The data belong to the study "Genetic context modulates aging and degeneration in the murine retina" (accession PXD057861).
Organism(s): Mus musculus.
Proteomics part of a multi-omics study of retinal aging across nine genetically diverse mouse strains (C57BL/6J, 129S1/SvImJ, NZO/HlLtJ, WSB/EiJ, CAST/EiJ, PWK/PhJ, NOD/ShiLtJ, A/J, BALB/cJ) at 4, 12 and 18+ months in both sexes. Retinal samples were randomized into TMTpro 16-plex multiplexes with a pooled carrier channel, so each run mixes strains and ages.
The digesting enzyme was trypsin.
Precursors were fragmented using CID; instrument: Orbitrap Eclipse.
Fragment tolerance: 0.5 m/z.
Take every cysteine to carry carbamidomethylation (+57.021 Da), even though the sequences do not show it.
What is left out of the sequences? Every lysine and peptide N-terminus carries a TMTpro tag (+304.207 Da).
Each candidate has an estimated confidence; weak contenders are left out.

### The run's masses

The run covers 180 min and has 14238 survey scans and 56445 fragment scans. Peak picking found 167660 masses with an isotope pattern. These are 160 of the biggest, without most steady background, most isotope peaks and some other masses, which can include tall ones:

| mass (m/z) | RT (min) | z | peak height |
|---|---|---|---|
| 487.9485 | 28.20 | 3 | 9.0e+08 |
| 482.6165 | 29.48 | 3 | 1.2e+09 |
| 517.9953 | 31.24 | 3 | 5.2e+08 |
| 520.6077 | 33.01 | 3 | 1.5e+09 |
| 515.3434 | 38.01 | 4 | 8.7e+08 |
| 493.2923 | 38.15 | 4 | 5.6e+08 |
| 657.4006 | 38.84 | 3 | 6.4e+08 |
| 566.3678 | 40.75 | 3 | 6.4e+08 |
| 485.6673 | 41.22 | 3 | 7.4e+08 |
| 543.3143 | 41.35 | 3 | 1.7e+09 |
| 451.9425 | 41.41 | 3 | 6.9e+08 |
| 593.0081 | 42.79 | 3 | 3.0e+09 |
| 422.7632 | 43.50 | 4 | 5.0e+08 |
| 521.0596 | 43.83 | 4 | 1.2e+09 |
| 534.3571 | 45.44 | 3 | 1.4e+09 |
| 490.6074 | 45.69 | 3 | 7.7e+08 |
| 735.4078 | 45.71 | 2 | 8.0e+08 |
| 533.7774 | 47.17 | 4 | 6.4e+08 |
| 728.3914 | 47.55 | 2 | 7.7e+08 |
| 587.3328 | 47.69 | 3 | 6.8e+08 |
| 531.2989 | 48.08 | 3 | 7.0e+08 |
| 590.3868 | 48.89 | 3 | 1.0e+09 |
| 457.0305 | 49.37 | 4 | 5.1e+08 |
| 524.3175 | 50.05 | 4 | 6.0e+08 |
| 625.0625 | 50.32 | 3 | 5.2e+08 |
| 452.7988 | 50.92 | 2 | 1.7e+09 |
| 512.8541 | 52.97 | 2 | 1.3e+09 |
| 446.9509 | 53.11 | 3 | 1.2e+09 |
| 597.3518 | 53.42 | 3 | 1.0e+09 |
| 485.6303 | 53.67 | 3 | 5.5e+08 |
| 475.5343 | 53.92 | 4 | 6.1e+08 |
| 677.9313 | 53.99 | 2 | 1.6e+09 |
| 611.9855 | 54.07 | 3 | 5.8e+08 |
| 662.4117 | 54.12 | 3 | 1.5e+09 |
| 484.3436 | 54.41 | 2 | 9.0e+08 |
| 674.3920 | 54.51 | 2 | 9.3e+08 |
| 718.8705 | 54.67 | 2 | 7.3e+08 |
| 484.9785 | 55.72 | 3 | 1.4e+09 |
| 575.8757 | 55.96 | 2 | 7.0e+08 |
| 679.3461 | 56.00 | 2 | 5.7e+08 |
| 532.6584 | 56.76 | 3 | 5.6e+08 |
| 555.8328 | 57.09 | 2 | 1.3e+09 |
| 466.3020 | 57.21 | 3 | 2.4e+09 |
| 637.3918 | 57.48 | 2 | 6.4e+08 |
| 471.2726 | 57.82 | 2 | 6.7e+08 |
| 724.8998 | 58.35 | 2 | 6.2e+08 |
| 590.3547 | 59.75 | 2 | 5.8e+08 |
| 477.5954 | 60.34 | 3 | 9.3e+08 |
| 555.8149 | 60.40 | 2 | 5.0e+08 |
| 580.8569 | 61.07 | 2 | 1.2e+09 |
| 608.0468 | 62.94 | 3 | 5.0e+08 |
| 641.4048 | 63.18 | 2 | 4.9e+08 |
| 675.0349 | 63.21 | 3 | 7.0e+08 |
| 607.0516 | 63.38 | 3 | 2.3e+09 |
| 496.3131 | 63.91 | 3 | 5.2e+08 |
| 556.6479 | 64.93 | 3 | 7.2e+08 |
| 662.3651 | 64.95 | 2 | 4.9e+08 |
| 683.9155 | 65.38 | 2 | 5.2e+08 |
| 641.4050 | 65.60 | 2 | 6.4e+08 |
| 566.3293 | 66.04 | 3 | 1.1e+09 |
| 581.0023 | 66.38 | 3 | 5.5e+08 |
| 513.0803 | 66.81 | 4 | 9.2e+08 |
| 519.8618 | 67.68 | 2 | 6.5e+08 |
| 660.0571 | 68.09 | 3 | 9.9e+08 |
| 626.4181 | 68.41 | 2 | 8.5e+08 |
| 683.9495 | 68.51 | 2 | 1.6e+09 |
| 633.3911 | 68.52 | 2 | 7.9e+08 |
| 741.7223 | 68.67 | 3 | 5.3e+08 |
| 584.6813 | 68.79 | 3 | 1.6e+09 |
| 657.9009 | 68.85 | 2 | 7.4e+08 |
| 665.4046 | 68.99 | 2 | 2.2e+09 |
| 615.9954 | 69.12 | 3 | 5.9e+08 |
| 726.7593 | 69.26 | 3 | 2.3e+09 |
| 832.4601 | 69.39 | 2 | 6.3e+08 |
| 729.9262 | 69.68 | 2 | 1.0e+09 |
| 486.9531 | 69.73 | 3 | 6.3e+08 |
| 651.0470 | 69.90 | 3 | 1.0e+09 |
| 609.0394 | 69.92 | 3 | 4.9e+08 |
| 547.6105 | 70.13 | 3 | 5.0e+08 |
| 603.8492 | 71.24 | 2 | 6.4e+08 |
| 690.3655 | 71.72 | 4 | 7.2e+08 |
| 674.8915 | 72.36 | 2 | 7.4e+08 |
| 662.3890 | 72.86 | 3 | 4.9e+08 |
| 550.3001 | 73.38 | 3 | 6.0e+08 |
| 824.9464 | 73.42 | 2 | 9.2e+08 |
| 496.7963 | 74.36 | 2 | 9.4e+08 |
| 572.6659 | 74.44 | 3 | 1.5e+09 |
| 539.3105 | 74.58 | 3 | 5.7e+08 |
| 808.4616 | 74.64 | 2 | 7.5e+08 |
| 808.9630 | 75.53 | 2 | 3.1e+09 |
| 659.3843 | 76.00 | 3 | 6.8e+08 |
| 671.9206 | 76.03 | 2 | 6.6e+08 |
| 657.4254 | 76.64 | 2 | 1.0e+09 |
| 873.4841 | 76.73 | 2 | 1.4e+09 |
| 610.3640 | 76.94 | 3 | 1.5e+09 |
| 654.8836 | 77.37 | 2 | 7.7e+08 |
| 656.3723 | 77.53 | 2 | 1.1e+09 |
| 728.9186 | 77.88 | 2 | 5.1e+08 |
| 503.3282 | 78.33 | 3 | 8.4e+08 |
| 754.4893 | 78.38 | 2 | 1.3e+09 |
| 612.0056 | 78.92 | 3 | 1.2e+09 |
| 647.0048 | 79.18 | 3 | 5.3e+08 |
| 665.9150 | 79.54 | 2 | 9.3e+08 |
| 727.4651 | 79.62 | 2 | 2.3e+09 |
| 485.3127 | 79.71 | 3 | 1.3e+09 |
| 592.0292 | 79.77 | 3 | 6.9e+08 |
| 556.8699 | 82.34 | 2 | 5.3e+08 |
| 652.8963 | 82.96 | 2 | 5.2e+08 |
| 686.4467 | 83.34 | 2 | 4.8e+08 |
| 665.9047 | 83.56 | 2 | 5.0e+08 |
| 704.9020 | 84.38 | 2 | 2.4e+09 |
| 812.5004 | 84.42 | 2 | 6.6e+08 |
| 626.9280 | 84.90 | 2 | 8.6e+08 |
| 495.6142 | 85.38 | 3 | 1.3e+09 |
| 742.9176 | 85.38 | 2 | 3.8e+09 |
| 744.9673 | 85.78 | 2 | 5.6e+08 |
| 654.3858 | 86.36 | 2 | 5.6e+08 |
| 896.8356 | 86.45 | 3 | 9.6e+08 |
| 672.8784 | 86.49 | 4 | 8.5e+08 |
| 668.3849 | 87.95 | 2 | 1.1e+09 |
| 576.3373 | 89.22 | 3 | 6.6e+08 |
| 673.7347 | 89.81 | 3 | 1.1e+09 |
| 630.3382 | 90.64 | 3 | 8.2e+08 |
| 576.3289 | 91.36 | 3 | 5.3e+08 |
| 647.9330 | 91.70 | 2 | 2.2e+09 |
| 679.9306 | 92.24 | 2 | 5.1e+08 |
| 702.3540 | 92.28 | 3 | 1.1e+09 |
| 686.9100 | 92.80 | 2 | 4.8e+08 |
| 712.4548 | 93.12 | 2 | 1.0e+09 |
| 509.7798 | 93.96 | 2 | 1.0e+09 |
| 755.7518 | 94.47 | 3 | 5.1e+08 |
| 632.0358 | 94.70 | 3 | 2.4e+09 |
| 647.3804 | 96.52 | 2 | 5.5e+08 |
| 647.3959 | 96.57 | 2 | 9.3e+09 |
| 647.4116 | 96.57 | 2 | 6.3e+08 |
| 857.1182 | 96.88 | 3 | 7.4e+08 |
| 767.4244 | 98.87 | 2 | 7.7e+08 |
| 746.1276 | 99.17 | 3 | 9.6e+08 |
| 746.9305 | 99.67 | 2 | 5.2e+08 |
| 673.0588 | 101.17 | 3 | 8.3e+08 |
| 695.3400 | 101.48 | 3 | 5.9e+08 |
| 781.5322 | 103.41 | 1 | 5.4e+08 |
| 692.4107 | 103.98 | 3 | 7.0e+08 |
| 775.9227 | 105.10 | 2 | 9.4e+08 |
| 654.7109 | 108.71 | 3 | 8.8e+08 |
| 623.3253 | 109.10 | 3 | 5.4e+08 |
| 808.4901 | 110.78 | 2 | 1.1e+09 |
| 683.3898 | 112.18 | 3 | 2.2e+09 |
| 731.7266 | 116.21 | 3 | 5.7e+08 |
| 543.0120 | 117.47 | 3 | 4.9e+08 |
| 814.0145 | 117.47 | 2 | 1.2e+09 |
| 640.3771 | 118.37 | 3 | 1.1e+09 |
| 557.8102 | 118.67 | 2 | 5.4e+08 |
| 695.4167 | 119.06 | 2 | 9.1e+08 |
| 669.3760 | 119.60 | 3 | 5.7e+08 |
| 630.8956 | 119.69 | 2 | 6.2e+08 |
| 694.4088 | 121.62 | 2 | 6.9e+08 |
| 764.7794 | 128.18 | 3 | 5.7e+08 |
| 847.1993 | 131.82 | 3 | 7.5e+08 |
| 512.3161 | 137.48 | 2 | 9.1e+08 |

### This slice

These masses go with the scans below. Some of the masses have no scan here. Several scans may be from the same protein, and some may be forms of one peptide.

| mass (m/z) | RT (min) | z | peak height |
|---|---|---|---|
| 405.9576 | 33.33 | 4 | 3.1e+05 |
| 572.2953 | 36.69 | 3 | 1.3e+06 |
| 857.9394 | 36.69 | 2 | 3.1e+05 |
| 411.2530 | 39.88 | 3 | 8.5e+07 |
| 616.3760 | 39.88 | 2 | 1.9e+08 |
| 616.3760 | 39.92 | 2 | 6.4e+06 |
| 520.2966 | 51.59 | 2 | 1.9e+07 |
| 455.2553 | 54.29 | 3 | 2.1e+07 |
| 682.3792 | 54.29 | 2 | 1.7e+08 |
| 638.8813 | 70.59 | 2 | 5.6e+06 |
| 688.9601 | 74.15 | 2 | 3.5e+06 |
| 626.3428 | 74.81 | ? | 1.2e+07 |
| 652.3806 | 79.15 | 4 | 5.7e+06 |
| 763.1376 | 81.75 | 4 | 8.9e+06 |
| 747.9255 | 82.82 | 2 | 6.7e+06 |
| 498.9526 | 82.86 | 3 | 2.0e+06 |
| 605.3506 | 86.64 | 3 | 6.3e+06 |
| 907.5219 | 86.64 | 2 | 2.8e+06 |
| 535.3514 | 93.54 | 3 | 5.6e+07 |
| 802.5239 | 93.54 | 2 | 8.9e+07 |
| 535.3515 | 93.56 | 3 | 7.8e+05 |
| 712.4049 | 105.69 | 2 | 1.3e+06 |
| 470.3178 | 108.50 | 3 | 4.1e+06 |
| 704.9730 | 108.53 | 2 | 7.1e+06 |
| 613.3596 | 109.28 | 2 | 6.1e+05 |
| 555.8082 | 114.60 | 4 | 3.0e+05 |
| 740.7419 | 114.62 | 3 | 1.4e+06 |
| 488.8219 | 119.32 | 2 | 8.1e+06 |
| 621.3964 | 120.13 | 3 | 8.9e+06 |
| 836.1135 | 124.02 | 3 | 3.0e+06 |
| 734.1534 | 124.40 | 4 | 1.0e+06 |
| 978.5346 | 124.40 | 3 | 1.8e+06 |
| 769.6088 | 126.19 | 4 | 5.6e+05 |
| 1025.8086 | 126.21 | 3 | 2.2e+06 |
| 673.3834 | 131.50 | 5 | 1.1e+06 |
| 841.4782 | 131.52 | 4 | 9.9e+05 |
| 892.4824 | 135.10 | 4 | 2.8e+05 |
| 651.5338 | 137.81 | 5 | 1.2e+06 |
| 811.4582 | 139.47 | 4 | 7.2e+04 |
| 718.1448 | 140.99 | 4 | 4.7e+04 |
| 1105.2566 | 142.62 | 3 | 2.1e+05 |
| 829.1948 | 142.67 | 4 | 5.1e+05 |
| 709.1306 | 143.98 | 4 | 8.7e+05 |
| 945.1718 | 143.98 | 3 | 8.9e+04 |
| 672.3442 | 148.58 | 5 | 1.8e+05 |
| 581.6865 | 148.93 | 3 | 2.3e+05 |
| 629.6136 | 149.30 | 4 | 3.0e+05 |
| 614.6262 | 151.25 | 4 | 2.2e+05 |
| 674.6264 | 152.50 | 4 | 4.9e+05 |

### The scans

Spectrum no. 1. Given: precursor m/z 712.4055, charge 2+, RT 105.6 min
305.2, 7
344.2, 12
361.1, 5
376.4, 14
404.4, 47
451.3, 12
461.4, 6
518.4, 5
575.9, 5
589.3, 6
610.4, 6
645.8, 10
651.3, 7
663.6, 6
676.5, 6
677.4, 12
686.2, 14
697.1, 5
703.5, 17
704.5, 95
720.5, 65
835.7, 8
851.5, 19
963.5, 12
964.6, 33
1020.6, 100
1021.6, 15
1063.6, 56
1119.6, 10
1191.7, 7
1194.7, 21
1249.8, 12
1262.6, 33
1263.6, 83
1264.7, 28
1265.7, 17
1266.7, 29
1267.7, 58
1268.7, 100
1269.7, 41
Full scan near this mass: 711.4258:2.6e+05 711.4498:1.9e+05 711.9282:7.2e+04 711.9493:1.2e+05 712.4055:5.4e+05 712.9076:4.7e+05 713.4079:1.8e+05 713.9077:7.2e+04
Match: VGGADFLVWR - 99%
From: Inner nuclear membrane protein Man1 (Lemd3, Q9WU40)
What each peak is: 344.2 y2-NH3 | 361.1 y5 2+ | 376.4 a1 | 404.4 b1 | 461.4 b2 | 518.4 b3 | 589.3 b4 | 676.5 a5 | 703.5 precursor-H2O 2+ | 704.5 b5 | 720.5 y5 | 835.7 y6 | 851.5 b6 | 963.5 y8 | 964.6 b7 | 1020.6 y9 | 1021.6 y9 iso1 | 1063.6 b8 | 1249.8 b9

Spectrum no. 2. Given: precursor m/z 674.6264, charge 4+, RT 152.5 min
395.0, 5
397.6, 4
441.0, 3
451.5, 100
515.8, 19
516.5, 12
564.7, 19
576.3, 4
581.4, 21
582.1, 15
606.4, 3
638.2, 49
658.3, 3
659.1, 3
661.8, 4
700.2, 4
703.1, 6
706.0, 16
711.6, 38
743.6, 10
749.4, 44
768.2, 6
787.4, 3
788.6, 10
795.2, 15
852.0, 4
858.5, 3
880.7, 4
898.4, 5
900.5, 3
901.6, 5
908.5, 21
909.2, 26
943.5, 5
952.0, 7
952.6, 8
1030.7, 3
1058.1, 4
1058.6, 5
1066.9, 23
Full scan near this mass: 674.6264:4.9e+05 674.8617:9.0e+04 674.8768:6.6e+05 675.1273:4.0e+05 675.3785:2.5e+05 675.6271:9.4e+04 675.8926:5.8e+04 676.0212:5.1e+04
Match: GVDVIIEMLANENLSNDLK - 99%
From: Quinone oxidoreductase (Cryz, P47199)
What each peak is: 397.6 y4 2+ | 441.0 y5 2+ | 451.5 y1 | 564.7 y2 | 576.3 b3 | 638.2 b9 2+ | 711.6 y10 2+ | 768.2 y11 2+ | 788.6 b5 | 795.2 b12 2+ | 880.7 y5 | 898.4 y13 2+ | 901.6 b6 | 908.5 b14 2+ | 1030.7 b7 | 1066.9 b17 2+

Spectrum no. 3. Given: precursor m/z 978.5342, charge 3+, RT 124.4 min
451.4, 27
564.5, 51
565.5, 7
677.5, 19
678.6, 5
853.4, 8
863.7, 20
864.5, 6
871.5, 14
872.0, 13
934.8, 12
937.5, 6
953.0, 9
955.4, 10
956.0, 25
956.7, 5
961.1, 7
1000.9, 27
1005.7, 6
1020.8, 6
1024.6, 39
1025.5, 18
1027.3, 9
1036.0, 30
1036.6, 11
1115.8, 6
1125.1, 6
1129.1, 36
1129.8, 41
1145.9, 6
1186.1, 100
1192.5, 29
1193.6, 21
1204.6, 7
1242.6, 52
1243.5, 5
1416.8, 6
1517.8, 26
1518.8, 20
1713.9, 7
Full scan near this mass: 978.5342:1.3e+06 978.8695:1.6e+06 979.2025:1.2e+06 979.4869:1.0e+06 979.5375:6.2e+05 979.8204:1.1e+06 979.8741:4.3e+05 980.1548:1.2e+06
Match: SPYDQEPAPDLPVSQAAWILK - 99%
From: Tetratricopeptide repeat protein 8 (Ttc8, Q8VD72)
What each peak is: 451.4 y1 | 564.5 y2 | 565.5 y2 iso1 | 677.5 y3 | 678.6 y3 iso1 | 863.7 y4 | 871.5 y13 2+ | 934.8 y5 | 955.4 y15 2+ | 1000.9 b16 2+ | 1005.7 y6 | 1024.6 b6 | 1025.5 b6 iso1 | 1027.3 b17-H2O 2+ | 1036.0 b17 2+ | 1115.8 y7-H2O | 1129.1 b18 2+ | 1186.1 b19 2+ | 1192.5 b8 | 1193.6 b8 iso1 | 1242.6 b20 2+ | 1416.8 y10 | 1517.8 b11 | 1518.8 b11 iso1 | 1713.9 b13

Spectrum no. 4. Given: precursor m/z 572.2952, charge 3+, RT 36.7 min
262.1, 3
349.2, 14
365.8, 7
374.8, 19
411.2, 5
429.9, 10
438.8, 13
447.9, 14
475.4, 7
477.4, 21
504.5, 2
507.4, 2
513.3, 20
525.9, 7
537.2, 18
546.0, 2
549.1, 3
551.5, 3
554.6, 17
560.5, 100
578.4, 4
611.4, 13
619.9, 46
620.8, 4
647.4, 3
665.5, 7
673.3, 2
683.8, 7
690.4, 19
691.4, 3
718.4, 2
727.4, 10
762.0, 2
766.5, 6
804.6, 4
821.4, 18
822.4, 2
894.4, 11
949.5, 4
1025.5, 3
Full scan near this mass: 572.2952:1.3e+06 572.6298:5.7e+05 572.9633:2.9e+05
Match: TTASTQMNVQSSR - 99%
From: Kinesin-like protein KIF21A (Kif21a, Q9QXL2) (or a close relative)
What each peak is: 262.1 y2 | 349.2 y3 | 411.2 y7 2+ | 438.8 b6-H2O 2+ | 447.9 b6 2+ | 475.4 y8 2+ | 477.4 y4 | 504.5 b7-H2O 2+ | 507.4 b2 | 513.3 b7 2+ | 525.9 y9 2+ | 560.5 y10-H2O 2+ or b3-H2O | 578.4 b3 | 619.9 b9 2+ | 647.4 b4-H2O | 665.5 b4 | 673.3 y6-NH3 | 683.8 b10 2+ | 690.4 y6 | 691.4 y6 iso1 | 718.4 b11-H2O 2+ | 727.4 b11 2+ | 762.0 b12-H2O 2+ | 766.5 b5 | 821.4 y7 | 822.4 y7 iso1 | 894.4 b6 | 949.5 y8 | 1025.5 b7

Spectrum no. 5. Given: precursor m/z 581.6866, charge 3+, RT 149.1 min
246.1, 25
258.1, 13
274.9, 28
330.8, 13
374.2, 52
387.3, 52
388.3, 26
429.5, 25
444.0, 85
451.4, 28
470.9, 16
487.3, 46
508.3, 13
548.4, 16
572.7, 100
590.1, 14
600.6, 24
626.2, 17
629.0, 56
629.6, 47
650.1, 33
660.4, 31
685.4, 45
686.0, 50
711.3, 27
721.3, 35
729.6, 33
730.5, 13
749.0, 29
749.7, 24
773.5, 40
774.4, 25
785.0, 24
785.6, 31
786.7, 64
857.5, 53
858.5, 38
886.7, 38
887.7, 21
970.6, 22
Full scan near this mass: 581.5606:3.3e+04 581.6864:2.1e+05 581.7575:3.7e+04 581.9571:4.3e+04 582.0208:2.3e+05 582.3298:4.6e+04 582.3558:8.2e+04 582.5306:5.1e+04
Match: LQNLIQELLQAR - 99%
From: Calbindin (Calb1, P12658)
What each peak is: 246.1 y2 | 330.8 b3 2+ | 374.2 y3 | 429.5 y7 2+ | 487.3 y4 | 508.3 b6 2+ | 572.7 b7 2+ | 629.0 b8 2+ | 660.4 b3 | 685.4 b9 2+ | 729.6 y6 | 730.5 y6 iso1 | 749.7 b10 2+ | 773.5 b4 | 774.4 b4 iso1 | 785.0 b11 2+ | 857.5 y7 | 858.5 y7 iso1 | 886.7 b5 | 887.7 b5 iso1 | 970.6 y8

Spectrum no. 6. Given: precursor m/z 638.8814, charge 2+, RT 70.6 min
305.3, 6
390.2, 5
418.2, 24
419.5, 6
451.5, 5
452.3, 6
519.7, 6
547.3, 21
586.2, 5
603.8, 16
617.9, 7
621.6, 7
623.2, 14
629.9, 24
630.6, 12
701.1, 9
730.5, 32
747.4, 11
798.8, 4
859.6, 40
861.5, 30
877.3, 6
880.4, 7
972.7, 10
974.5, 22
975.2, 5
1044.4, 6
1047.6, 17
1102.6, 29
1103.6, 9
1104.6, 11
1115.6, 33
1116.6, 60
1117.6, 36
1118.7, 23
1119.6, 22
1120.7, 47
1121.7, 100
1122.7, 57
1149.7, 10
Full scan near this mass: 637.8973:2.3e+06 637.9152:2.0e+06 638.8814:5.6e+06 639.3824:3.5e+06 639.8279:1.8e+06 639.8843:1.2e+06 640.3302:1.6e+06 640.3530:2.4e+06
Match: LESLNIQR - 90%
From: Eukaryotic translation initiation factor 3 subunit A (Eif3a, P23116)
What each peak is: 390.2 a1 | 418.2 b1 | 547.3 b2 | 629.9 precursor-H2O 2+ | 730.5 y6 | 747.4 b4 | 859.6 y7 | 861.5 b5 | 974.5 b6 | 1102.6 b7 | 1103.6 b7 iso1

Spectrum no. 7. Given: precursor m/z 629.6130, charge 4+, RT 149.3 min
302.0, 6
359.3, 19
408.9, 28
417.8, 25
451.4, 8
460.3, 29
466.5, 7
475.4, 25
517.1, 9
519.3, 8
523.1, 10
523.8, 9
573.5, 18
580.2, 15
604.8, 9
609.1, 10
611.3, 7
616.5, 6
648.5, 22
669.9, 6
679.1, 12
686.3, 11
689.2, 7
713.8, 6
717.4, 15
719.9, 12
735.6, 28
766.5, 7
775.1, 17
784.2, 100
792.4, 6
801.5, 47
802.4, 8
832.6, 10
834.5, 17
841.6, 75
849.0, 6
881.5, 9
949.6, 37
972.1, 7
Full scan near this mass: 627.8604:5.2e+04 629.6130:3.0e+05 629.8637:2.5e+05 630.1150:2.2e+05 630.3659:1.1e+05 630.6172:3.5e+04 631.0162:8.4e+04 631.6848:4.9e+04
Match: TLESVDPLGGLNTIDILTAIR - 99%
From: Dynamin-1-like protein (Dnm1l, Q8K1M6)
What each peak is: 359.3 y3 | 417.8 b5 2+ | 460.3 y4 | 475.4 b6 2+ | 519.3 b2 | 573.5 y5 | 609.1 b9 2+ | 648.5 b3 | 679.1 y13 2+ | 717.4 b4-H2O | 735.6 b4 or y14 2+ | 775.1 y15-H2O 2+ | 784.2 y15 2+ | 801.5 y7 | 802.4 y7 iso1 | 832.6 y16-H2O 2+ | 834.5 b5 | 841.6 y16 2+ | 849.0 b14-H2O 2+ | 949.6 b6 | 972.1 b16 2+

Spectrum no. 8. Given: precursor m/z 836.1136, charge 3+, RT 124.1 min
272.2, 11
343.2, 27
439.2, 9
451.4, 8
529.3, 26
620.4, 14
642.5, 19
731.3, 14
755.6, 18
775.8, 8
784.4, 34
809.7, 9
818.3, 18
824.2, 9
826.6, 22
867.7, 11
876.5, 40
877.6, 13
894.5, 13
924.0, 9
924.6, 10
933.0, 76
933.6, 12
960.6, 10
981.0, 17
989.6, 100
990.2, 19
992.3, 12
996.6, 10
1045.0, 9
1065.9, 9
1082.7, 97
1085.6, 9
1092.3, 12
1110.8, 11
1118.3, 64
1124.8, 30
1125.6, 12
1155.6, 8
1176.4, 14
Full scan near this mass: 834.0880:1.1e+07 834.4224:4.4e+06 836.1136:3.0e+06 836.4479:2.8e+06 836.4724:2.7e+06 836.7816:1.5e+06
Match: DTPLYTDNTANGIALLWAPR - 99%
From: Pre-mRNA-processing-splicing factor 8 (Prpf8, Q99PV0)
What each peak is: 272.2 y2 | 343.2 y3 | 529.3 y4 | 642.5 y5 | 731.3 b4 | 755.6 y6 or b11 2+ | 784.4 b12 2+ | 826.6 y7 | 867.7 b14-H2O 2+ | 876.5 b14 2+ | 894.5 b5 | 924.0 b15-H2O 2+ | 933.0 b15 2+ | 989.6 b16 2+ | 996.6 y9 | 1082.7 b17 2+ | 1110.8 y10 or b7 | 1118.3 b18 2+

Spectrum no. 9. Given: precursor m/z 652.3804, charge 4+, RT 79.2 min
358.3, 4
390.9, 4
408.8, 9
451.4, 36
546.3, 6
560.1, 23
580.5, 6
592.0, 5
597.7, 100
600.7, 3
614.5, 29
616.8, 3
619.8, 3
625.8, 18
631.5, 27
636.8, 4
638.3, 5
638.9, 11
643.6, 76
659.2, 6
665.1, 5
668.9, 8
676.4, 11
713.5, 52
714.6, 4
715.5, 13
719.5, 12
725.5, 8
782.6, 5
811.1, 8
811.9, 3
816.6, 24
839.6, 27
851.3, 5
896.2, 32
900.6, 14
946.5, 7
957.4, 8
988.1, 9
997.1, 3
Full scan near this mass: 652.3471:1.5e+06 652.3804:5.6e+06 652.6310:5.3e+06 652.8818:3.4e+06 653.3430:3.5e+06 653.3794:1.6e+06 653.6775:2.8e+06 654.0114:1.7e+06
Match: NKQELDINNITTYK - 99%
From: Calbindin (Calb1, P12658)
What each peak is: 408.8 y4 2+ | 451.4 y1 | 614.5 y2 | 668.9 b6 2+ | 715.5 y3 | 725.5 b7 2+ | 782.6 b8 2+ | 816.6 y4 | 839.6 b9 2+ | 896.2 b10 2+ | 946.5 b11 2+ | 988.1 b12-H2O 2+ | 997.1 b12 2+

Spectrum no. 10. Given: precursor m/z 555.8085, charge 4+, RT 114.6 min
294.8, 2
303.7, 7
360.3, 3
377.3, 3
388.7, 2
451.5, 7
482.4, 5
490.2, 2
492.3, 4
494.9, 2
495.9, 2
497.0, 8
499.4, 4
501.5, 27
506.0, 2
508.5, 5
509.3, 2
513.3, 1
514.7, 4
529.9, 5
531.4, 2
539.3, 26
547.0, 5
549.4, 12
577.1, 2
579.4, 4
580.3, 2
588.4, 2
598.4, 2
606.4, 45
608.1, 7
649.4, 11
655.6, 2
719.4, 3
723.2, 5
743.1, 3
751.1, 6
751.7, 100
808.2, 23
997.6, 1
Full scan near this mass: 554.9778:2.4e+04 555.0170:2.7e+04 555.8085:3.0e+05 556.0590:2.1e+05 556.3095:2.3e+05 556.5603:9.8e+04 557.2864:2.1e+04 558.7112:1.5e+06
Match: LFSPLHALNFGIGGDTTR - 90%
From: Platelet-activating factor acetylhydrolase IB subunit alpha2 (Pafah1b2, Q61206)
What each peak is: 303.7 y6 2+ | 377.3 y3 | 492.3 y4 | 531.4 y5-H2O | 549.4 y5 | 588.4 y6-H2O | 606.4 y6 | 649.4 b9 2+ | 719.4 y7 | 723.2 b10 2+ | 751.7 b11 2+ | 808.2 b12 2+

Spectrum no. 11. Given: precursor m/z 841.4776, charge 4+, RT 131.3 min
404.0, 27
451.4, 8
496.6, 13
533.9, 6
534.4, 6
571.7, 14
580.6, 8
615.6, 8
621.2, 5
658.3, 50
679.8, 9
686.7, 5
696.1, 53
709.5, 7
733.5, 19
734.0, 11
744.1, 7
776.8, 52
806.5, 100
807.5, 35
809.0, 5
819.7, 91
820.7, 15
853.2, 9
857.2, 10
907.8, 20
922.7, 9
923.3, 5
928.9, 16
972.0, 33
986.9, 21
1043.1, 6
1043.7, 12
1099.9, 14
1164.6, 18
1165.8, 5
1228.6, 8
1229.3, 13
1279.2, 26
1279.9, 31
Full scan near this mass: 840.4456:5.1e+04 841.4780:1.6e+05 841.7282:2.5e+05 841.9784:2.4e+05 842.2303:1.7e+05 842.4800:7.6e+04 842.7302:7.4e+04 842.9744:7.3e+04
Match: ICKPLHELIMQLLEETPEEK - 99%
From: Platelet-activating factor acetylhydrolase IB subunit alpha2 (Pafah1b2, Q61206)
What each peak is: 404.0 y4 2+ | 451.4 y1 | 580.6 y2 | 615.6 b10 3+ | 658.3 b11 3+ | 679.8 b6 2+ | 696.1 b12 3+ | 709.5 y3 | 733.5 b13 3+ | 744.1 b7 2+ | 776.8 b14 3+ | 806.5 y4 | 807.5 y4 iso1 | 819.7 b15 3+ | 853.2 b16 3+ | 857.2 b9 2+ | 922.7 b10 2+ | 928.9 b18 3+ | 972.0 b19 3+ | 986.9 b11 2+ | 1043.1 b12 2+ | 1099.9 b13 2+ | 1164.6 b14 2+ | 1228.6 b15 2+ | 1279.2 b16 2+

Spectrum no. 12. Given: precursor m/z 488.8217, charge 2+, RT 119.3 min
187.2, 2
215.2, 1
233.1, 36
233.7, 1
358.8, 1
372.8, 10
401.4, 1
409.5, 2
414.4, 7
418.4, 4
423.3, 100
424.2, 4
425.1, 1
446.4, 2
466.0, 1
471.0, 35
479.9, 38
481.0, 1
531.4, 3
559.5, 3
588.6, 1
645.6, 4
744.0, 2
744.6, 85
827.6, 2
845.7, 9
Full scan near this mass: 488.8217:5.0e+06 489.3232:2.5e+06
Match: LLGGVTI - 99%
From: Histone H2AX (H2ax, P27661) (or a close relative)
What each peak is: 233.1 y2 | 418.4 b1 | 446.4 y5 | 479.9 precursor-H2O 2+ | 531.4 b2 | 559.5 y6 | 645.6 b4 | 744.6 b5 | 827.6 b6-H2O | 845.7 b6

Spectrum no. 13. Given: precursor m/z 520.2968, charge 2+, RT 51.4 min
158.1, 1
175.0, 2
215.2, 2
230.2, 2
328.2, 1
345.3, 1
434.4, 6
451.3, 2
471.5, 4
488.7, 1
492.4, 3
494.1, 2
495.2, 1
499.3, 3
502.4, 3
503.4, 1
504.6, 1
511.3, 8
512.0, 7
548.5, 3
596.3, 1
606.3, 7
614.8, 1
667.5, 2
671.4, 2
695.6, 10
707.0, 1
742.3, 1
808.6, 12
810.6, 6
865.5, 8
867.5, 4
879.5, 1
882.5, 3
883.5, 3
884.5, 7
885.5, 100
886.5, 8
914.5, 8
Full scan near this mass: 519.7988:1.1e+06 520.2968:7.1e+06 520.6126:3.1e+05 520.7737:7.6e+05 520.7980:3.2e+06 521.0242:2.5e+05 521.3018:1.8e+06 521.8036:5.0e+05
Match: GADFLGR - 90%
From: Aspartate aminotransferase, cytoplasmic (Got1, P05201)
What each peak is: 175.0 y1 | 345.3 y3 | 492.4 y4 | 511.3 precursor-H2O 2+ | 548.5 b3 | 667.5 a4 | 695.6 b4 | 808.6 b5 | 865.5 b6

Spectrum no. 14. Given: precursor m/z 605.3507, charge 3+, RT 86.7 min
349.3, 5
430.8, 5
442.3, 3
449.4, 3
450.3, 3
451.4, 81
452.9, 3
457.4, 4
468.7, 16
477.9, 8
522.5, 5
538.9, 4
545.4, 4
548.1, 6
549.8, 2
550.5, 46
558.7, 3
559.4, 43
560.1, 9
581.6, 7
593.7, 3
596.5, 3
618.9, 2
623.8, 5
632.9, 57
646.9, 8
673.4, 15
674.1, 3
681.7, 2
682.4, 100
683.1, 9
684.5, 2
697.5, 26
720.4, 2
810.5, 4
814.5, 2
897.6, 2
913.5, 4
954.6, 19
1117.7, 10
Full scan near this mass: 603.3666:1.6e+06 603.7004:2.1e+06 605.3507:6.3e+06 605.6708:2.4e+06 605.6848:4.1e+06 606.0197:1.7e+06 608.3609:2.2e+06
Match: YITQSGYFVK - 99%
From: ADP-ribosylhydrolase ARH1 (Adprh, P54923)
What each peak is: 349.3 y3 2+ | 430.8 y4 2+ | 449.4 b5 2+ | 451.4 y1 | 468.7 b6-H2O 2+ | 477.9 b6 2+ | 550.5 y2 | 559.4 b7 2+ | 632.9 b8 2+ | 673.4 b9-H2O 2+ | 682.4 b9 2+ or b3 | 697.5 y3 | 810.5 b4 | 897.6 b5 | 954.6 b6 | 1117.7 b7

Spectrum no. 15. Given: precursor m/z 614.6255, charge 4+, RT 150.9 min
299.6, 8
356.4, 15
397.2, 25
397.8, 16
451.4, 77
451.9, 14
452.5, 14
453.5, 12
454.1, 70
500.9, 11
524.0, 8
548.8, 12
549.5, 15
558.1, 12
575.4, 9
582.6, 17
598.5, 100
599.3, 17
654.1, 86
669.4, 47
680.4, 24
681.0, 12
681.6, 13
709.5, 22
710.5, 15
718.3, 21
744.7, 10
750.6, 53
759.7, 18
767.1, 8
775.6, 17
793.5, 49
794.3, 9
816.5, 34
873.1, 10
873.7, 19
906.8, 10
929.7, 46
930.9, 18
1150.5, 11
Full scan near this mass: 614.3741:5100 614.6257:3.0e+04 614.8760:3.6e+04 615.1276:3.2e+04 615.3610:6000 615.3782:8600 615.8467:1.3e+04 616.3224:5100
Match: VYIILDQPVTALNLFK - 99%
From: Tetratricopeptide repeat protein 8 (Ttc8, Q8VD72)
What each peak is: 356.4 y3 2+ | 451.4 y1 | 454.1 b5 2+ | 598.5 y2 | 654.1 y9 2+ | 680.4 b3 | 718.3 y10 2+ | 750.6 b11-H2O 2+ | 759.7 b11 2+ | 775.6 y11 2+ or b4-H2O | 793.5 b4 | 873.1 b13 2+ | 906.8 b5 | 929.7 b14 2+

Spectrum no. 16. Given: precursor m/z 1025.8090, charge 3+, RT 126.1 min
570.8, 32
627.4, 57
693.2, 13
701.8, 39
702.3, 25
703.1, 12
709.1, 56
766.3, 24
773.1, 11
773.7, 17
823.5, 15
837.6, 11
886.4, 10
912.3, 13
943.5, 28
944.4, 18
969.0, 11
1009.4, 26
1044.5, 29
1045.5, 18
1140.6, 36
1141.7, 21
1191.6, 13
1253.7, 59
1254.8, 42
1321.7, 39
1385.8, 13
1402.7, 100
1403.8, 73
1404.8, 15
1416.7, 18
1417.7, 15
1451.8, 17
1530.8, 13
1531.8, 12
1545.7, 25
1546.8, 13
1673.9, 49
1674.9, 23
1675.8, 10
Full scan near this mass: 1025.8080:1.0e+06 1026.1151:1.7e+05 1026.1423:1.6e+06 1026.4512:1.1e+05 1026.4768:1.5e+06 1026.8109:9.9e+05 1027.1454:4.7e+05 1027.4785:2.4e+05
Match: VDSGCWMLYEQPNFTGCQYFLR - 99%
From: Gamma-crystallin D (Crygd, P04342)
What each peak is: 570.8 b7 2+ | 627.4 b8 2+ | 701.8 y11 2+ | 709.1 b9 2+ | 766.3 y12 2+ | 823.5 b5 | 837.6 b11 2+ | 886.4 y6 | 912.3 y14 2+ | 943.5 y7 | 944.4 y7 iso1 | 1009.4 b6 | 1044.5 y8 | 1045.5 y8 iso1 | 1140.6 b7 | 1141.7 b7 iso1 | 1191.6 y9 | 1253.7 b8 | 1254.8 b8 iso1 | 1385.8 b20-H2O 2+ | 1402.7 y11 | 1403.8 y11 iso1 | 1416.7 b9 | 1417.7 b9 iso1 | 1530.8 y12 | 1531.8 y12 iso1 | 1545.7 b10 | 1546.8 b10 iso1 | 1673.9 b11 | 1674.9 b11 iso1

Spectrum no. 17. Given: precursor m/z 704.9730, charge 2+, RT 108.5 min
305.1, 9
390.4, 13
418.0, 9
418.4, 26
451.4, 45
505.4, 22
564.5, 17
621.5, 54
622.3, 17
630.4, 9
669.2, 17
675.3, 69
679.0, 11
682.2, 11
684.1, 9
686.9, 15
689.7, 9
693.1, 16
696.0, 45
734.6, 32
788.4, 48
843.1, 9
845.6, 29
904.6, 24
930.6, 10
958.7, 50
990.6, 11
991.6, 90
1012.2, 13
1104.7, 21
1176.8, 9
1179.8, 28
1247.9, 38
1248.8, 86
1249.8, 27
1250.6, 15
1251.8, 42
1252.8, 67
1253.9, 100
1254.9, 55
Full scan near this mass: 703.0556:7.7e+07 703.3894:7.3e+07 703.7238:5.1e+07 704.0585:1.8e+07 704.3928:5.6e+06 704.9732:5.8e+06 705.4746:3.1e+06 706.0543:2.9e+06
Match: LSGLLGLK - 99%
From: Isoform 2 of ADP-ribosylation factor-like protein 6 (Arl6, O88848-2) (or a close relative)
What each peak is: 390.4 a1 | 418.4 b1 | 451.4 y1 | 505.4 b2 | 564.5 y2 | 621.5 y3 | 622.3 y3 iso1 | 675.3 b4 | 696.0 precursor-H2O 2+ | 734.6 y4 | 788.4 b5 | 845.6 b6 | 904.6 y6 | 930.6 a7 | 958.7 b7 | 991.6 y7

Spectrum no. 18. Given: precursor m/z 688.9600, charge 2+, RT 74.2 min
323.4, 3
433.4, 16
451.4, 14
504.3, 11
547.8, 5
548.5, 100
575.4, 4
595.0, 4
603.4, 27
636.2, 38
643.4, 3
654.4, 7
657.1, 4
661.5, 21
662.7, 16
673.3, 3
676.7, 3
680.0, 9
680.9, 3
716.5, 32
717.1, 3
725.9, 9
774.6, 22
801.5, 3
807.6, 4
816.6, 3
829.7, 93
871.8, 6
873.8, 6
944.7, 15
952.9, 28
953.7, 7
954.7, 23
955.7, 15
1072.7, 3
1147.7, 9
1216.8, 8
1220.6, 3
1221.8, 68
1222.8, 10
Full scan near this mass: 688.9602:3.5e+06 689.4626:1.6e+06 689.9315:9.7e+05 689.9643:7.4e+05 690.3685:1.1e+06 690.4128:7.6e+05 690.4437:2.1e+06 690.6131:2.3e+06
Match: QAVLLPK - 99%
From: Histone H2AX (H2ax, P27661) (or a close relative)
What each peak is: 433.4 b1 or y1-H2O | 451.4 y1 | 504.3 b2 | 548.5 y2 | 575.4 a3 | 603.4 b3 | 661.5 y3 | 680.0 precursor-H2O 2+ | 716.5 b4 | 774.6 y4 | 801.5 a5 | 829.7 b5 | 873.8 y5 | 944.7 y6

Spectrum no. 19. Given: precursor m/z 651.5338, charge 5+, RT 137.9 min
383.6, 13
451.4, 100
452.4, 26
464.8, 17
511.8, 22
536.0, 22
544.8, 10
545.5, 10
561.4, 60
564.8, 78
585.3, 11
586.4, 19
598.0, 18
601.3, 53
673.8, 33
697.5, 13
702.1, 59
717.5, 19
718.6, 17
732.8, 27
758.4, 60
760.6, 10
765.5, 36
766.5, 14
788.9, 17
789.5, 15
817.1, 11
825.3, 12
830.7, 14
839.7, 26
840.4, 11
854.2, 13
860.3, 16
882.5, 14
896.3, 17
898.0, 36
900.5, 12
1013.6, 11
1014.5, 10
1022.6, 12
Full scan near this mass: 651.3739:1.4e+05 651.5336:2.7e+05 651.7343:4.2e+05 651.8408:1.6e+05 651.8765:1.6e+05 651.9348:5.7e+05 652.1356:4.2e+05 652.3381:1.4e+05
Match: AFELYDQDGNGYIDENELDALLK - 60%; or another sequence or form - 40%
From: Calbindin (Calb1, P12658), if the peptide is right
What each peak is: 451.4 y1 | 452.4 y1 iso1 | 564.8 y2 | 765.5 b4 | 766.5 b4 iso1 | 839.7 b12 2+ | 896.3 b13 2+

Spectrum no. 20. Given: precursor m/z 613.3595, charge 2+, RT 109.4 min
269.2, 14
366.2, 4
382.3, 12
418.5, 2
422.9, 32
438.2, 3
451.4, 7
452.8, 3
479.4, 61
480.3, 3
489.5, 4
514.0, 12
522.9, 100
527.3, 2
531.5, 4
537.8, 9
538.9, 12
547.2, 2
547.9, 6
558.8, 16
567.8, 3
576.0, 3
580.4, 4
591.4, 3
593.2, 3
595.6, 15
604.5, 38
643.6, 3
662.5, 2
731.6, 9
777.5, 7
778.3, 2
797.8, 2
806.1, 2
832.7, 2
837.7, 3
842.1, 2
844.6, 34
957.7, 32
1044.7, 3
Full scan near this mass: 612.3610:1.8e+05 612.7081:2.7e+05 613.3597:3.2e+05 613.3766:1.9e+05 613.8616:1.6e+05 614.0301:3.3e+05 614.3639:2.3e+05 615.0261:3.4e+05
Match: LAQNILSY - 99%
From: BAG family molecular chaperone regulator 5 (Bag5, Q8CI32)
What each peak is: 269.2 y2 | 382.3 y3 | 418.5 b1 | 489.5 b2 | 591.4 y5-H2O | 604.5 precursor-H2O 2+ | 731.6 b4 | 844.6 b5 | 957.7 b6 | 1044.7 b7

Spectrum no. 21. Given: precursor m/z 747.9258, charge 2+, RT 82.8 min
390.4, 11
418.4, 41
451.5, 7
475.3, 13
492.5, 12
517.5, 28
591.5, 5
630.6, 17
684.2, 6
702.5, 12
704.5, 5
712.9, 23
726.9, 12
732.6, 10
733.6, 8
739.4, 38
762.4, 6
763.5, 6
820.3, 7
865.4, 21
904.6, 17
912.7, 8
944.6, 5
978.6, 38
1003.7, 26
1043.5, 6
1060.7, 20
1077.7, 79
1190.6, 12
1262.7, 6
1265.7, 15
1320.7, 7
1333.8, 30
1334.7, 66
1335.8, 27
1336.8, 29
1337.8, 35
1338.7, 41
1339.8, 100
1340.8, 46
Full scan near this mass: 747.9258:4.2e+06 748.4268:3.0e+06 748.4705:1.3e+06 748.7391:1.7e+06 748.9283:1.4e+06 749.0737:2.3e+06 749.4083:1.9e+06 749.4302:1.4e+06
Match: LVLNCVGPYR - 99%
From: Saccharopine dehydrogenase-like oxidoreductase (Sccpdh, Q8R127)
What each peak is: 390.4 a1 | 418.4 b1 | 475.3 y4-NH3 | 492.5 y4 | 517.5 b2 | 591.5 y5 | 630.6 b3 | 739.4 precursor-H2O 2+ | 865.4 y7 | 904.6 b5 | 978.6 y8 | 1003.7 b6 | 1060.7 b7 or y9-NH3 | 1077.7 y9 | 1320.7 b9

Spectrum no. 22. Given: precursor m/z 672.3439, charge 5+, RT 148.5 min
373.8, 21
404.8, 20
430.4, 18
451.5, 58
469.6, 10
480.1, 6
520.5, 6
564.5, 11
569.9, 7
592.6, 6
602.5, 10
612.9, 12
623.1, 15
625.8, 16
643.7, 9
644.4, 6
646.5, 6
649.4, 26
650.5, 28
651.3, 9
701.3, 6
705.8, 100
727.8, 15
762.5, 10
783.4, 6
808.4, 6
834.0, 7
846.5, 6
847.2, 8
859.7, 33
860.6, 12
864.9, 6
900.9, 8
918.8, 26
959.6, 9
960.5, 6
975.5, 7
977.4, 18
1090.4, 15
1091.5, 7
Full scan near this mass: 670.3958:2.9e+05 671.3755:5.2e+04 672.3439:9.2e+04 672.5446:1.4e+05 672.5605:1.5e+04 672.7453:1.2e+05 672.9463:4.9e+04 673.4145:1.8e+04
Match: SQEPLPDDDEEFELPEFVEPFLK - 90%
From: Pre-mRNA-processing-splicing factor 8 (Prpf8, Q99PV0)
What each peak is: 373.8 b4 2+ | 404.8 y4 2+ | 430.4 b5 2+ | 451.5 y1 | 469.6 y5 2+ | 520.5 b2 | 564.5 y2 | 592.6 y7 2+ | 649.4 b3 | 705.8 y9 2+ | 859.7 b5 | 860.6 b5 iso1 | 918.8 b13 2+

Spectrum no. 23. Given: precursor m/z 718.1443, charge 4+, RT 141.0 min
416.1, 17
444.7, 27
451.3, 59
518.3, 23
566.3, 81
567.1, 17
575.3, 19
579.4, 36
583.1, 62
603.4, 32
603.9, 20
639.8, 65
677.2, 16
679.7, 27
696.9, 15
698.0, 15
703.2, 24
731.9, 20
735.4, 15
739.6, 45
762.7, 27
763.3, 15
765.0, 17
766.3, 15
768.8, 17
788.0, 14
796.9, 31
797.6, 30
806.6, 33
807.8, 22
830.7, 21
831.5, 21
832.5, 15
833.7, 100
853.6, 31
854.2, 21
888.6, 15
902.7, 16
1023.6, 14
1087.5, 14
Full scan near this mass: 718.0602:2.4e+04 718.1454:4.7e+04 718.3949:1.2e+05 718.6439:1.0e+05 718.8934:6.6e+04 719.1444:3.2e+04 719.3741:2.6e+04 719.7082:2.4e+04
Match: TALLQGFELDPSNLGGWSLDK - 99%
From: Teneurin-2 (Tenm2, Q9WTS5)
What each peak is: 451.3 y1 | 566.3 y2 | 696.9 b10 2+ | 739.6 y11 2+ | 766.3 y4 | 788.0 y12-H2O 2+ | 796.9 y12 2+ | 853.6 y13 2+ | 888.6 b6 | 902.7 b14 2+

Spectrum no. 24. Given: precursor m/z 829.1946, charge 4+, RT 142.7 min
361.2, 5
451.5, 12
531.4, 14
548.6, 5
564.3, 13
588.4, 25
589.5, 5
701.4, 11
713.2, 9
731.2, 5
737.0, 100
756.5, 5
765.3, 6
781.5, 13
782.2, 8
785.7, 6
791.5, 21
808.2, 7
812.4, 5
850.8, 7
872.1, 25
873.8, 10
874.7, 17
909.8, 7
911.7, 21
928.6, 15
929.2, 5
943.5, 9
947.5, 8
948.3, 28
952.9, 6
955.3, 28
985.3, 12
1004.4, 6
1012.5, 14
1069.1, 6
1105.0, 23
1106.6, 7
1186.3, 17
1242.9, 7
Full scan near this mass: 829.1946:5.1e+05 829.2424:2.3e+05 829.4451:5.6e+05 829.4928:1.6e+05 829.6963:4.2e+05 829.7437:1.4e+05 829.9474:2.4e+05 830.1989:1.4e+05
Match: QPLDEELKDAFQNAYLELGGLGER - 99%
From: Sodium/potassium-transporting ATPase subunit alpha-1 (Atp1a1, Q8VDN2)
What each peak is: 361.2 y3 | 531.4 y5 | 588.4 y6 | 701.4 y7 | 737.0 b14 3+ | 781.5 b8 2+ | 812.4 y8-H2O | 874.7 b10 2+ | 943.5 y9 | 948.3 b11 2+ | 1012.5 b12 2+ | 1069.1 b13 2+ | 1105.0 b14 2+ | 1106.6 y10 | 1186.3 b15 2+ | 1242.9 b16 2+

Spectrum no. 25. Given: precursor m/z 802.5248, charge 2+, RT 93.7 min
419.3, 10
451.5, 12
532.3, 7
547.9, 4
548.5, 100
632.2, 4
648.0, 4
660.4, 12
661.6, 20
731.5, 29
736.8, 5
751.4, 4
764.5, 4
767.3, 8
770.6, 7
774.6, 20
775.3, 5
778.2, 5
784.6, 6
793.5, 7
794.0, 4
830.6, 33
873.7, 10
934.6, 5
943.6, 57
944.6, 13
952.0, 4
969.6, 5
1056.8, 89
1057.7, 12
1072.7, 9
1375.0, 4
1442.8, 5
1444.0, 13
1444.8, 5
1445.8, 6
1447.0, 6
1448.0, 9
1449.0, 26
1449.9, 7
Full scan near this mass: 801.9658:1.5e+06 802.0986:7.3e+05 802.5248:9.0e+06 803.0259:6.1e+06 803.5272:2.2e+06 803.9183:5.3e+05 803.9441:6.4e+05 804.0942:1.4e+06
Relative to scan 18, this peptide measures about 227.13 Da heavier. Shared peaks include that scan's y1, y2, y3, y4 and y5. Moved by the same mass: scan 18's b2 to 731.5 (b4 here), b3 to 830.6 (b5 here), b4 to 943.6 (b6 here), b5 to 1056.8 (b7 here).
Match: NIQAVLLPK - 99%
From: Histone H2AX (H2ax, P27661) (or a close relative)
What each peak is: 419.3 b1 | 451.5 y1 | 532.3 b2 | 548.5 y2 | 660.4 b3 | 661.6 y3 | 731.5 b4 | 774.6 y4 | 830.6 b5 | 873.7 y5 | 943.6 b6 | 1056.8 b7 | 1057.7 b7 iso1 | 1072.7 y7

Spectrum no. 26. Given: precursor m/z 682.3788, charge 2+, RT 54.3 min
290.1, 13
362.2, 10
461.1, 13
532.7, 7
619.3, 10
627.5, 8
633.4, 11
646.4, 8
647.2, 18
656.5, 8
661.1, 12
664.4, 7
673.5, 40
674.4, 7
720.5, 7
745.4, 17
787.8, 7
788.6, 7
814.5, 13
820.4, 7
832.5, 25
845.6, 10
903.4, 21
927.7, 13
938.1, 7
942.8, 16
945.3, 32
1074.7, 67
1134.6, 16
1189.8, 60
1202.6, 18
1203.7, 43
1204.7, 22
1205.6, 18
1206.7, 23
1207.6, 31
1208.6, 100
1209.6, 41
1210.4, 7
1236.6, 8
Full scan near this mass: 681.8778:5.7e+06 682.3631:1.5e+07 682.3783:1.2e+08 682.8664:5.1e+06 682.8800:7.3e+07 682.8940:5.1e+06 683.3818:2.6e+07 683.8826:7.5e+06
Match: GVANVSIEDR - 99%
From: Superoxide dismutase [Cu-Zn] (Sod1, P08228)
What each peak is: 290.1 y2 | 362.2 b1 | 461.1 b2 | 619.3 y5 | 646.4 b4 | 673.5 precursor-H2O 2+ | 745.4 b5 | 814.5 b6-H2O or y7-H2O | 832.5 b6 or y7 | 903.4 y8 | 927.7 b7-H2O | 945.3 b7 | 1074.7 b8 | 1189.8 b9

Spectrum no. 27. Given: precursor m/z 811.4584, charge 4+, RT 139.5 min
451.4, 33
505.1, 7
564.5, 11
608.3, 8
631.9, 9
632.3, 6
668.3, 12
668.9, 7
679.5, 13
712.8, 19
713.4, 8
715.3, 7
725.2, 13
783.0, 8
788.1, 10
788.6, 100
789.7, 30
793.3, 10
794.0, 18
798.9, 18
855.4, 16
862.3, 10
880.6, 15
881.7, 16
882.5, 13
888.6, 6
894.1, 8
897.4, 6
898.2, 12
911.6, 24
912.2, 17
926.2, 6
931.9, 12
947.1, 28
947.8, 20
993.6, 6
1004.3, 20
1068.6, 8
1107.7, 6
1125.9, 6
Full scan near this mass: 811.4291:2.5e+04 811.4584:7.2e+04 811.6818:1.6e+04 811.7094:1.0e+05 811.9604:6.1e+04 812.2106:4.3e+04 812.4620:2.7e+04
Compared with scan 2, the neutral mass is about 547.33 Da heavier. The peaks in common include scan 2's y1, y2, y5 and y13 2+. Moved by the same mass, divided by the ion's charge: that scan's b9 2+ to 911.6 (b11 2+ here), b12 2+ to 1068.6 (b14 2+ here).
Match: DKGVDVIIEMLANENLSNDLK - 99%
From: Quinone oxidoreductase (Cryz, P47199)
What each peak is: 451.4 y1 | 505.1 b4 2+ | 564.5 y2 | 679.5 y3 | 725.2 b8 2+ | 793.3 y4 | 855.4 b10 2+ | 880.6 y5 | 881.7 a3 | 898.2 y13 2+ | 911.6 b11 2+ | 947.1 b12 2+ | 993.6 y6 | 1004.3 b13 2+ | 1068.6 b14 2+ | 1107.7 y7 | 1125.9 b15 2+

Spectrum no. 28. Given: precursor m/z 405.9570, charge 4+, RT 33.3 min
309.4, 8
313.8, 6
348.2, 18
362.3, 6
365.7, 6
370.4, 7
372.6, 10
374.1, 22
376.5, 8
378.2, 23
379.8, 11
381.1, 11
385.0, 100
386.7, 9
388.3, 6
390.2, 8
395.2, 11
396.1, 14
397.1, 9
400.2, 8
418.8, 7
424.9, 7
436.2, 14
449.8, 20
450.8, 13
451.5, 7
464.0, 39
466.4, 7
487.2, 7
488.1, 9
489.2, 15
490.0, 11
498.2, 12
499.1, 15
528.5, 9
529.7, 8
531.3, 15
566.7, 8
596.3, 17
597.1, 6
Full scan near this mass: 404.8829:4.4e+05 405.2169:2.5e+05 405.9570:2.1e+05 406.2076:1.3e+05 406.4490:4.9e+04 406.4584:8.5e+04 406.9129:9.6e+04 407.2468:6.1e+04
Match: LAHYHVCCTR - 98%
From: Bifunctional UDP-N-acetylglucosamine 2-epimerase/N-acetylmannosamine kinase (Gne, Q91WG8)
What each peak is: 348.2 y5 2+ | 436.2 y3 | 464.0 b5 2+ | 489.2 b2 | 498.2 y7 2+ | 566.7 y8 2+ | 596.3 y4 | 597.1 y4 iso1

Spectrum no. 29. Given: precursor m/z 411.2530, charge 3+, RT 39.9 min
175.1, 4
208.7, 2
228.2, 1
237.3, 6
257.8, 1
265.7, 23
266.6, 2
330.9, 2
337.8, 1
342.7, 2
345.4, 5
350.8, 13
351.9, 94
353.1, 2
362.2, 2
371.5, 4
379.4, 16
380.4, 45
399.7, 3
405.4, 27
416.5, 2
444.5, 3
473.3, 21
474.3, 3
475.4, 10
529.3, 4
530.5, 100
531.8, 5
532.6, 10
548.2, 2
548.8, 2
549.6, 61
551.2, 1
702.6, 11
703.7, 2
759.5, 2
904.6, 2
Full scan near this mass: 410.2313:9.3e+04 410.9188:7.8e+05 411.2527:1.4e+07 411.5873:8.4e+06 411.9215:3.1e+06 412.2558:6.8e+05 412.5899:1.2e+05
Match: VGAAVGGAGLR - 99%
From: Synaptotagmin-5 (Syt5, Q9R0N5)
What each peak is: 175.1 y1 | 237.3 y5 2+ | 265.7 y6 2+ | 345.4 y3 | 350.8 y8 2+ | 351.9 b5 2+ | 371.5 b6-H2O 2+ | 380.4 b6 2+ | 399.7 b7-H2O 2+ | 405.4 precursor-H2O 3+ | 444.5 b8 2+ | 473.3 y5 | 474.3 y5 iso1 | 530.5 y6 | 532.6 b3 | 702.6 b5 | 703.7 b5 iso1

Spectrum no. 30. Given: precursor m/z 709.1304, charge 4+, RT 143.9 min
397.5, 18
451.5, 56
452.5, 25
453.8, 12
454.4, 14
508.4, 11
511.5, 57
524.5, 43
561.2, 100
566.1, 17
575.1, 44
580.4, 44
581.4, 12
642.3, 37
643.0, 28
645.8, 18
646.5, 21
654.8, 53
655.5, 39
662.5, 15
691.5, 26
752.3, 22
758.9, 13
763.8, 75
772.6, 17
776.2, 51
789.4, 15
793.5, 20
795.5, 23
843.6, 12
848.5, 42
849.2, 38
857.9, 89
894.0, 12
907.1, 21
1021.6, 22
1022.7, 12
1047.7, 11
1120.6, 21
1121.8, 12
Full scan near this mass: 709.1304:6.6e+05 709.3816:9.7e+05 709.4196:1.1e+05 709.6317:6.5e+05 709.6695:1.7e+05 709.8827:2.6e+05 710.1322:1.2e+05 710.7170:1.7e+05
Match: FPLMLDVYELCTPELQEK - 99%
From: Ubiquitin carboxyl-terminal hydrolase 14 (Usp14, Q9JMA1)
What each peak is: 397.5 b4 2+ | 451.5 y1 | 511.5 b6 2+ | 524.5 y6 2+ | 575.1 y7 2+ | 580.4 y2 | 581.4 y2 iso1 | 654.8 y8 2+ | 662.5 b3 | 691.5 y3-NH3 | 763.8 b10 2+ | 776.2 y10 2+ | 793.5 b4 | 843.6 b11 2+ | 857.9 y11 2+ | 894.0 b12 2+ | 907.1 y12 2+ | 1021.6 b6 | 1022.7 b6 iso1 | 1047.7 y6 | 1120.6 b7 | 1121.8 b7 iso1

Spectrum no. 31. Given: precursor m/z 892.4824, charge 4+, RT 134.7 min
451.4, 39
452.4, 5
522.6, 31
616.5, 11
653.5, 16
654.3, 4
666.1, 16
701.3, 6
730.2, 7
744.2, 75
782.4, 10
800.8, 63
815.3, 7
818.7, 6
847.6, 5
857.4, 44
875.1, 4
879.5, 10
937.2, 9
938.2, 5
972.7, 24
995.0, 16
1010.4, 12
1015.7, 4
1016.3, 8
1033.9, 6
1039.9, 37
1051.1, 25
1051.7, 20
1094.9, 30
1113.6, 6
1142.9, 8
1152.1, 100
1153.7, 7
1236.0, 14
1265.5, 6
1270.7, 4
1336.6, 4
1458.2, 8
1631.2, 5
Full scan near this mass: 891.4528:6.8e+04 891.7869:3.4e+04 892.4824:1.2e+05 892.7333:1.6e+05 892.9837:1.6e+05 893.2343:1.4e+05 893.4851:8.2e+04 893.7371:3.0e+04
Match: LGRPSLSSEVGVIICDISNPASLDEMAK - 99%
From: Saccharopine dehydrogenase-like oxidoreductase (Sccpdh, Q8R127)
What each peak is: 451.4 y1 | 452.4 y1 iso1 | 522.6 y2 | 616.5 b9 2+ | 653.5 y3 | 654.3 y3 iso1 | 666.1 b10 2+ | 744.2 b12 2+ | 782.4 y4 | 800.8 b13 2+ | 815.3 b5 | 857.4 b14 2+ | 879.5 y5-H2O | 937.2 b15 2+ | 995.0 b16 2+ | 1010.4 y6 | 1015.7 b7 | 1051.1 b17 2+ | 1094.9 b18 2+ | 1142.9 b19-H2O 2+ | 1152.1 b19 2+ | 1236.0 b21 2+ | 1265.5 y9 | 1458.2 b25 2+

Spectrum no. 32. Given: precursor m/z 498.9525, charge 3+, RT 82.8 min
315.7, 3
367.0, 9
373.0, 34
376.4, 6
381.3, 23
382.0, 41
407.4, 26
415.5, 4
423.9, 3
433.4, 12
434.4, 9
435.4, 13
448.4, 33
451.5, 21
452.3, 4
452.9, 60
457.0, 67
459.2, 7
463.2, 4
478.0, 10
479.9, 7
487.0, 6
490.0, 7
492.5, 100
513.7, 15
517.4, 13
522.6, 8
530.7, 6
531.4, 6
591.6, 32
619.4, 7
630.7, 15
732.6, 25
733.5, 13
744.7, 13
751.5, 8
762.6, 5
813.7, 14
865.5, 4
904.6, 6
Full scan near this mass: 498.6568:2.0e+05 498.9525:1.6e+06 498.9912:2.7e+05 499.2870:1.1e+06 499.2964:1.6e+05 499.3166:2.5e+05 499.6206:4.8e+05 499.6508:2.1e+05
The same neutral mass as scan 21, in a different charge state and at about the same time. Shared peaks include that scan's b2, b3, b5, y4, y5 and y7.
Match: LVLNCVGPYR - 99%
From: Saccharopine dehydrogenase-like oxidoreductase (Sccpdh, Q8R127)
What each peak is: 373.0 b4 2+ | 376.4 y6 2+ | 433.4 y7 2+ | 435.4 y3 | 452.9 b5 2+ | 490.0 y8 2+ | 492.5 y4 | 517.4 b2 | 591.6 y5 | 630.7 b3 | 744.7 b4 | 751.5 y6 | 865.5 y7 | 904.6 b5

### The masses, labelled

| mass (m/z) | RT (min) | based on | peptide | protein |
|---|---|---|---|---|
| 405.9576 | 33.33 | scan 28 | LAHYHVCCTR | Gne |
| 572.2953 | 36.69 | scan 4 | TTASTQMNVQSSR | Kif21a (or a close relative) |
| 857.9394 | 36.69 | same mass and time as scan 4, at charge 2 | TTASTQMNVQSSR | Kif21a (or a close relative) |
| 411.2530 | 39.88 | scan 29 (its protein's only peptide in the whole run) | VGAAVGGAGLR | Syt5 (rests on one peptide) |
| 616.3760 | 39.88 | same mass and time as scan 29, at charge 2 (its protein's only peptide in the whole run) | VGAAVGGAGLR | Syt5 (rests on one peptide) |
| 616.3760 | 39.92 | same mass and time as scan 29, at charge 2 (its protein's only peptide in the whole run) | VGAAVGGAGLR | Syt5 (rests on one peptide) |
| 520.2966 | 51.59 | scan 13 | GADFLGR | Got1 |
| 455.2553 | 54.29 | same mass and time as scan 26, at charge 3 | GVANVSIEDR | Sod1 |
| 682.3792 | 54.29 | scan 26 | GVANVSIEDR | Sod1 |
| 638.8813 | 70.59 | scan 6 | LESLNIQR | Eif3a |
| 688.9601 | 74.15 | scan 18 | QAVLLPK | H2ax (or a close relative) |
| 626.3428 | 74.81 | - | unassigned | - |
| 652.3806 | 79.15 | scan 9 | NKQELDINNITTYK | Calb1 |
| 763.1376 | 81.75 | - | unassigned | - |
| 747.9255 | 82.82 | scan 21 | LVLNCVGPYR | Sccpdh |
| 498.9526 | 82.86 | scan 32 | LVLNCVGPYR | Sccpdh |
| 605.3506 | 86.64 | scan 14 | YITQSGYFVK | Adprh |
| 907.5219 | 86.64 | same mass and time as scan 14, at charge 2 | YITQSGYFVK | Adprh |
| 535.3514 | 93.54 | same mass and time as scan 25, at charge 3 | NIQAVLLPK | H2ax (or a close relative) |
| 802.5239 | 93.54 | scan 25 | NIQAVLLPK | H2ax (or a close relative) |
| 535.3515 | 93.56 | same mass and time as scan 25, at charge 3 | NIQAVLLPK | H2ax (or a close relative) |
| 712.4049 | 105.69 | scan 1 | VGGADFLVWR | Lemd3 |
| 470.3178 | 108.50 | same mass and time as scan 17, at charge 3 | LSGLLGLK | Arl6 (or a close relative) |
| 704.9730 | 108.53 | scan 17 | LSGLLGLK | Arl6 (or a close relative) |
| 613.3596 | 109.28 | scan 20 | LAQNILSY | Bag5 |
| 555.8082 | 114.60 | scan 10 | LFSPLHALNFGIGGDTTR | Pafah1b2 |
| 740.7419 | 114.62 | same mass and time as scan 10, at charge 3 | LFSPLHALNFGIGGDTTR | Pafah1b2 |
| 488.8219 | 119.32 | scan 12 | LLGGVTI | H2ax (or a close relative) |
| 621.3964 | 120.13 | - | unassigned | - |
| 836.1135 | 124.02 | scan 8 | DTPLYTDNTANGIALLWAPR | Prpf8 |
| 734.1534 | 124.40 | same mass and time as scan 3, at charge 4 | SPYDQEPAPDLPVSQAAWILK | Ttc8 |
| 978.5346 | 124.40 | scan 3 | SPYDQEPAPDLPVSQAAWILK | Ttc8 |
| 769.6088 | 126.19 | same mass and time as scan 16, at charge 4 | VDSGCWMLYEQPNFTGCQYFLR | Crygd |
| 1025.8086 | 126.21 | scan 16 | VDSGCWMLYEQPNFTGCQYFLR | Crygd |
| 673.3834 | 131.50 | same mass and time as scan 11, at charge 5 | ICKPLHELIMQLLEETPEEK | Pafah1b2 |
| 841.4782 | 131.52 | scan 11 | ICKPLHELIMQLLEETPEEK | Pafah1b2 |
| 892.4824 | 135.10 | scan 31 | LGRPSLSSEVGVIICDISNPASLDEMAK | Sccpdh |
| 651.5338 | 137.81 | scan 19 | AFELYDQDGNGYIDENELDALLK (uncertain) | Calb1, if the peptide is right |
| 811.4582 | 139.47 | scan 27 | DKGVDVIIEMLANENLSNDLK | Cryz |
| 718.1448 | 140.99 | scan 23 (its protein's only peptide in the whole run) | TALLQGFELDPSNLGGWSLDK | Tenm2 (rests on one peptide) |
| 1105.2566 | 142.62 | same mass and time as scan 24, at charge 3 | QPLDEELKDAFQNAYLELGGLGER | Atp1a1 |
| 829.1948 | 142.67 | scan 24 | QPLDEELKDAFQNAYLELGGLGER | Atp1a1 |
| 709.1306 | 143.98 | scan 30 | FPLMLDVYELCTPELQEK | Usp14 |
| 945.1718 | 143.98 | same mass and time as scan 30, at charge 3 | FPLMLDVYELCTPELQEK | Usp14 |
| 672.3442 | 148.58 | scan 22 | SQEPLPDDDEEFELPEFVEPFLK | Prpf8 |
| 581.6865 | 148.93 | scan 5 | LQNLIQELLQAR | Calb1 |
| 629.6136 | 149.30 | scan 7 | TLESVDPLGGLNTIDILTAIR | Dnm1l |
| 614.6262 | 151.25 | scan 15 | VYIILDQPVTALNLFK | Ttc8 |
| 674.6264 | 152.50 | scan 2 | GVDVIIEMLANENLSNDLK | Cryz |

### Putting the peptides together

- Scans 2 and 27: 2 peptides of Quinone oxidoreductase (Cryz, P47199). These scans cover residues 217-237 of its 331 residues.
- Scans 3 and 15: 2 peptides of Tetratricopeptide repeat protein 8 (Ttc8, Q8VD72). These scans cover residues 34-54 and 267-282 of its 515 residues.
- Scans 5 and 9: 2 peptides of Calbindin (Calb1, P12658). These scans cover residues 36-47 and 222-235 of its 261 residues. Scan 19 may belong here too.
- Scans 8 and 22: 2 peptides of Pre-mRNA-processing-splicing factor 8 (Prpf8, Q99PV0). These scans cover residues 367-409 of its 2335 residues.
- Scans 10 and 11: 2 peptides of Platelet-activating factor acetylhydrolase IB subunit alpha2 (Pafah1b2, Q61206). These scans cover residues 62-79 and 205-224 of its 229 residues.
- Scans 12, 18 and 25: 3 peptides of Histone H2AX (H2ax, P27661). These scans cover residues 97-103 and 111-119 of its 143 residues. Each could also come from a close relative.
- Scans 21, 31 and 32: 2 peptides of Saccharopine dehydrogenase-like oxidoreductase (Sccpdh, Q8R127). These scans cover residues 63-90 and 94-103 of its 429 residues.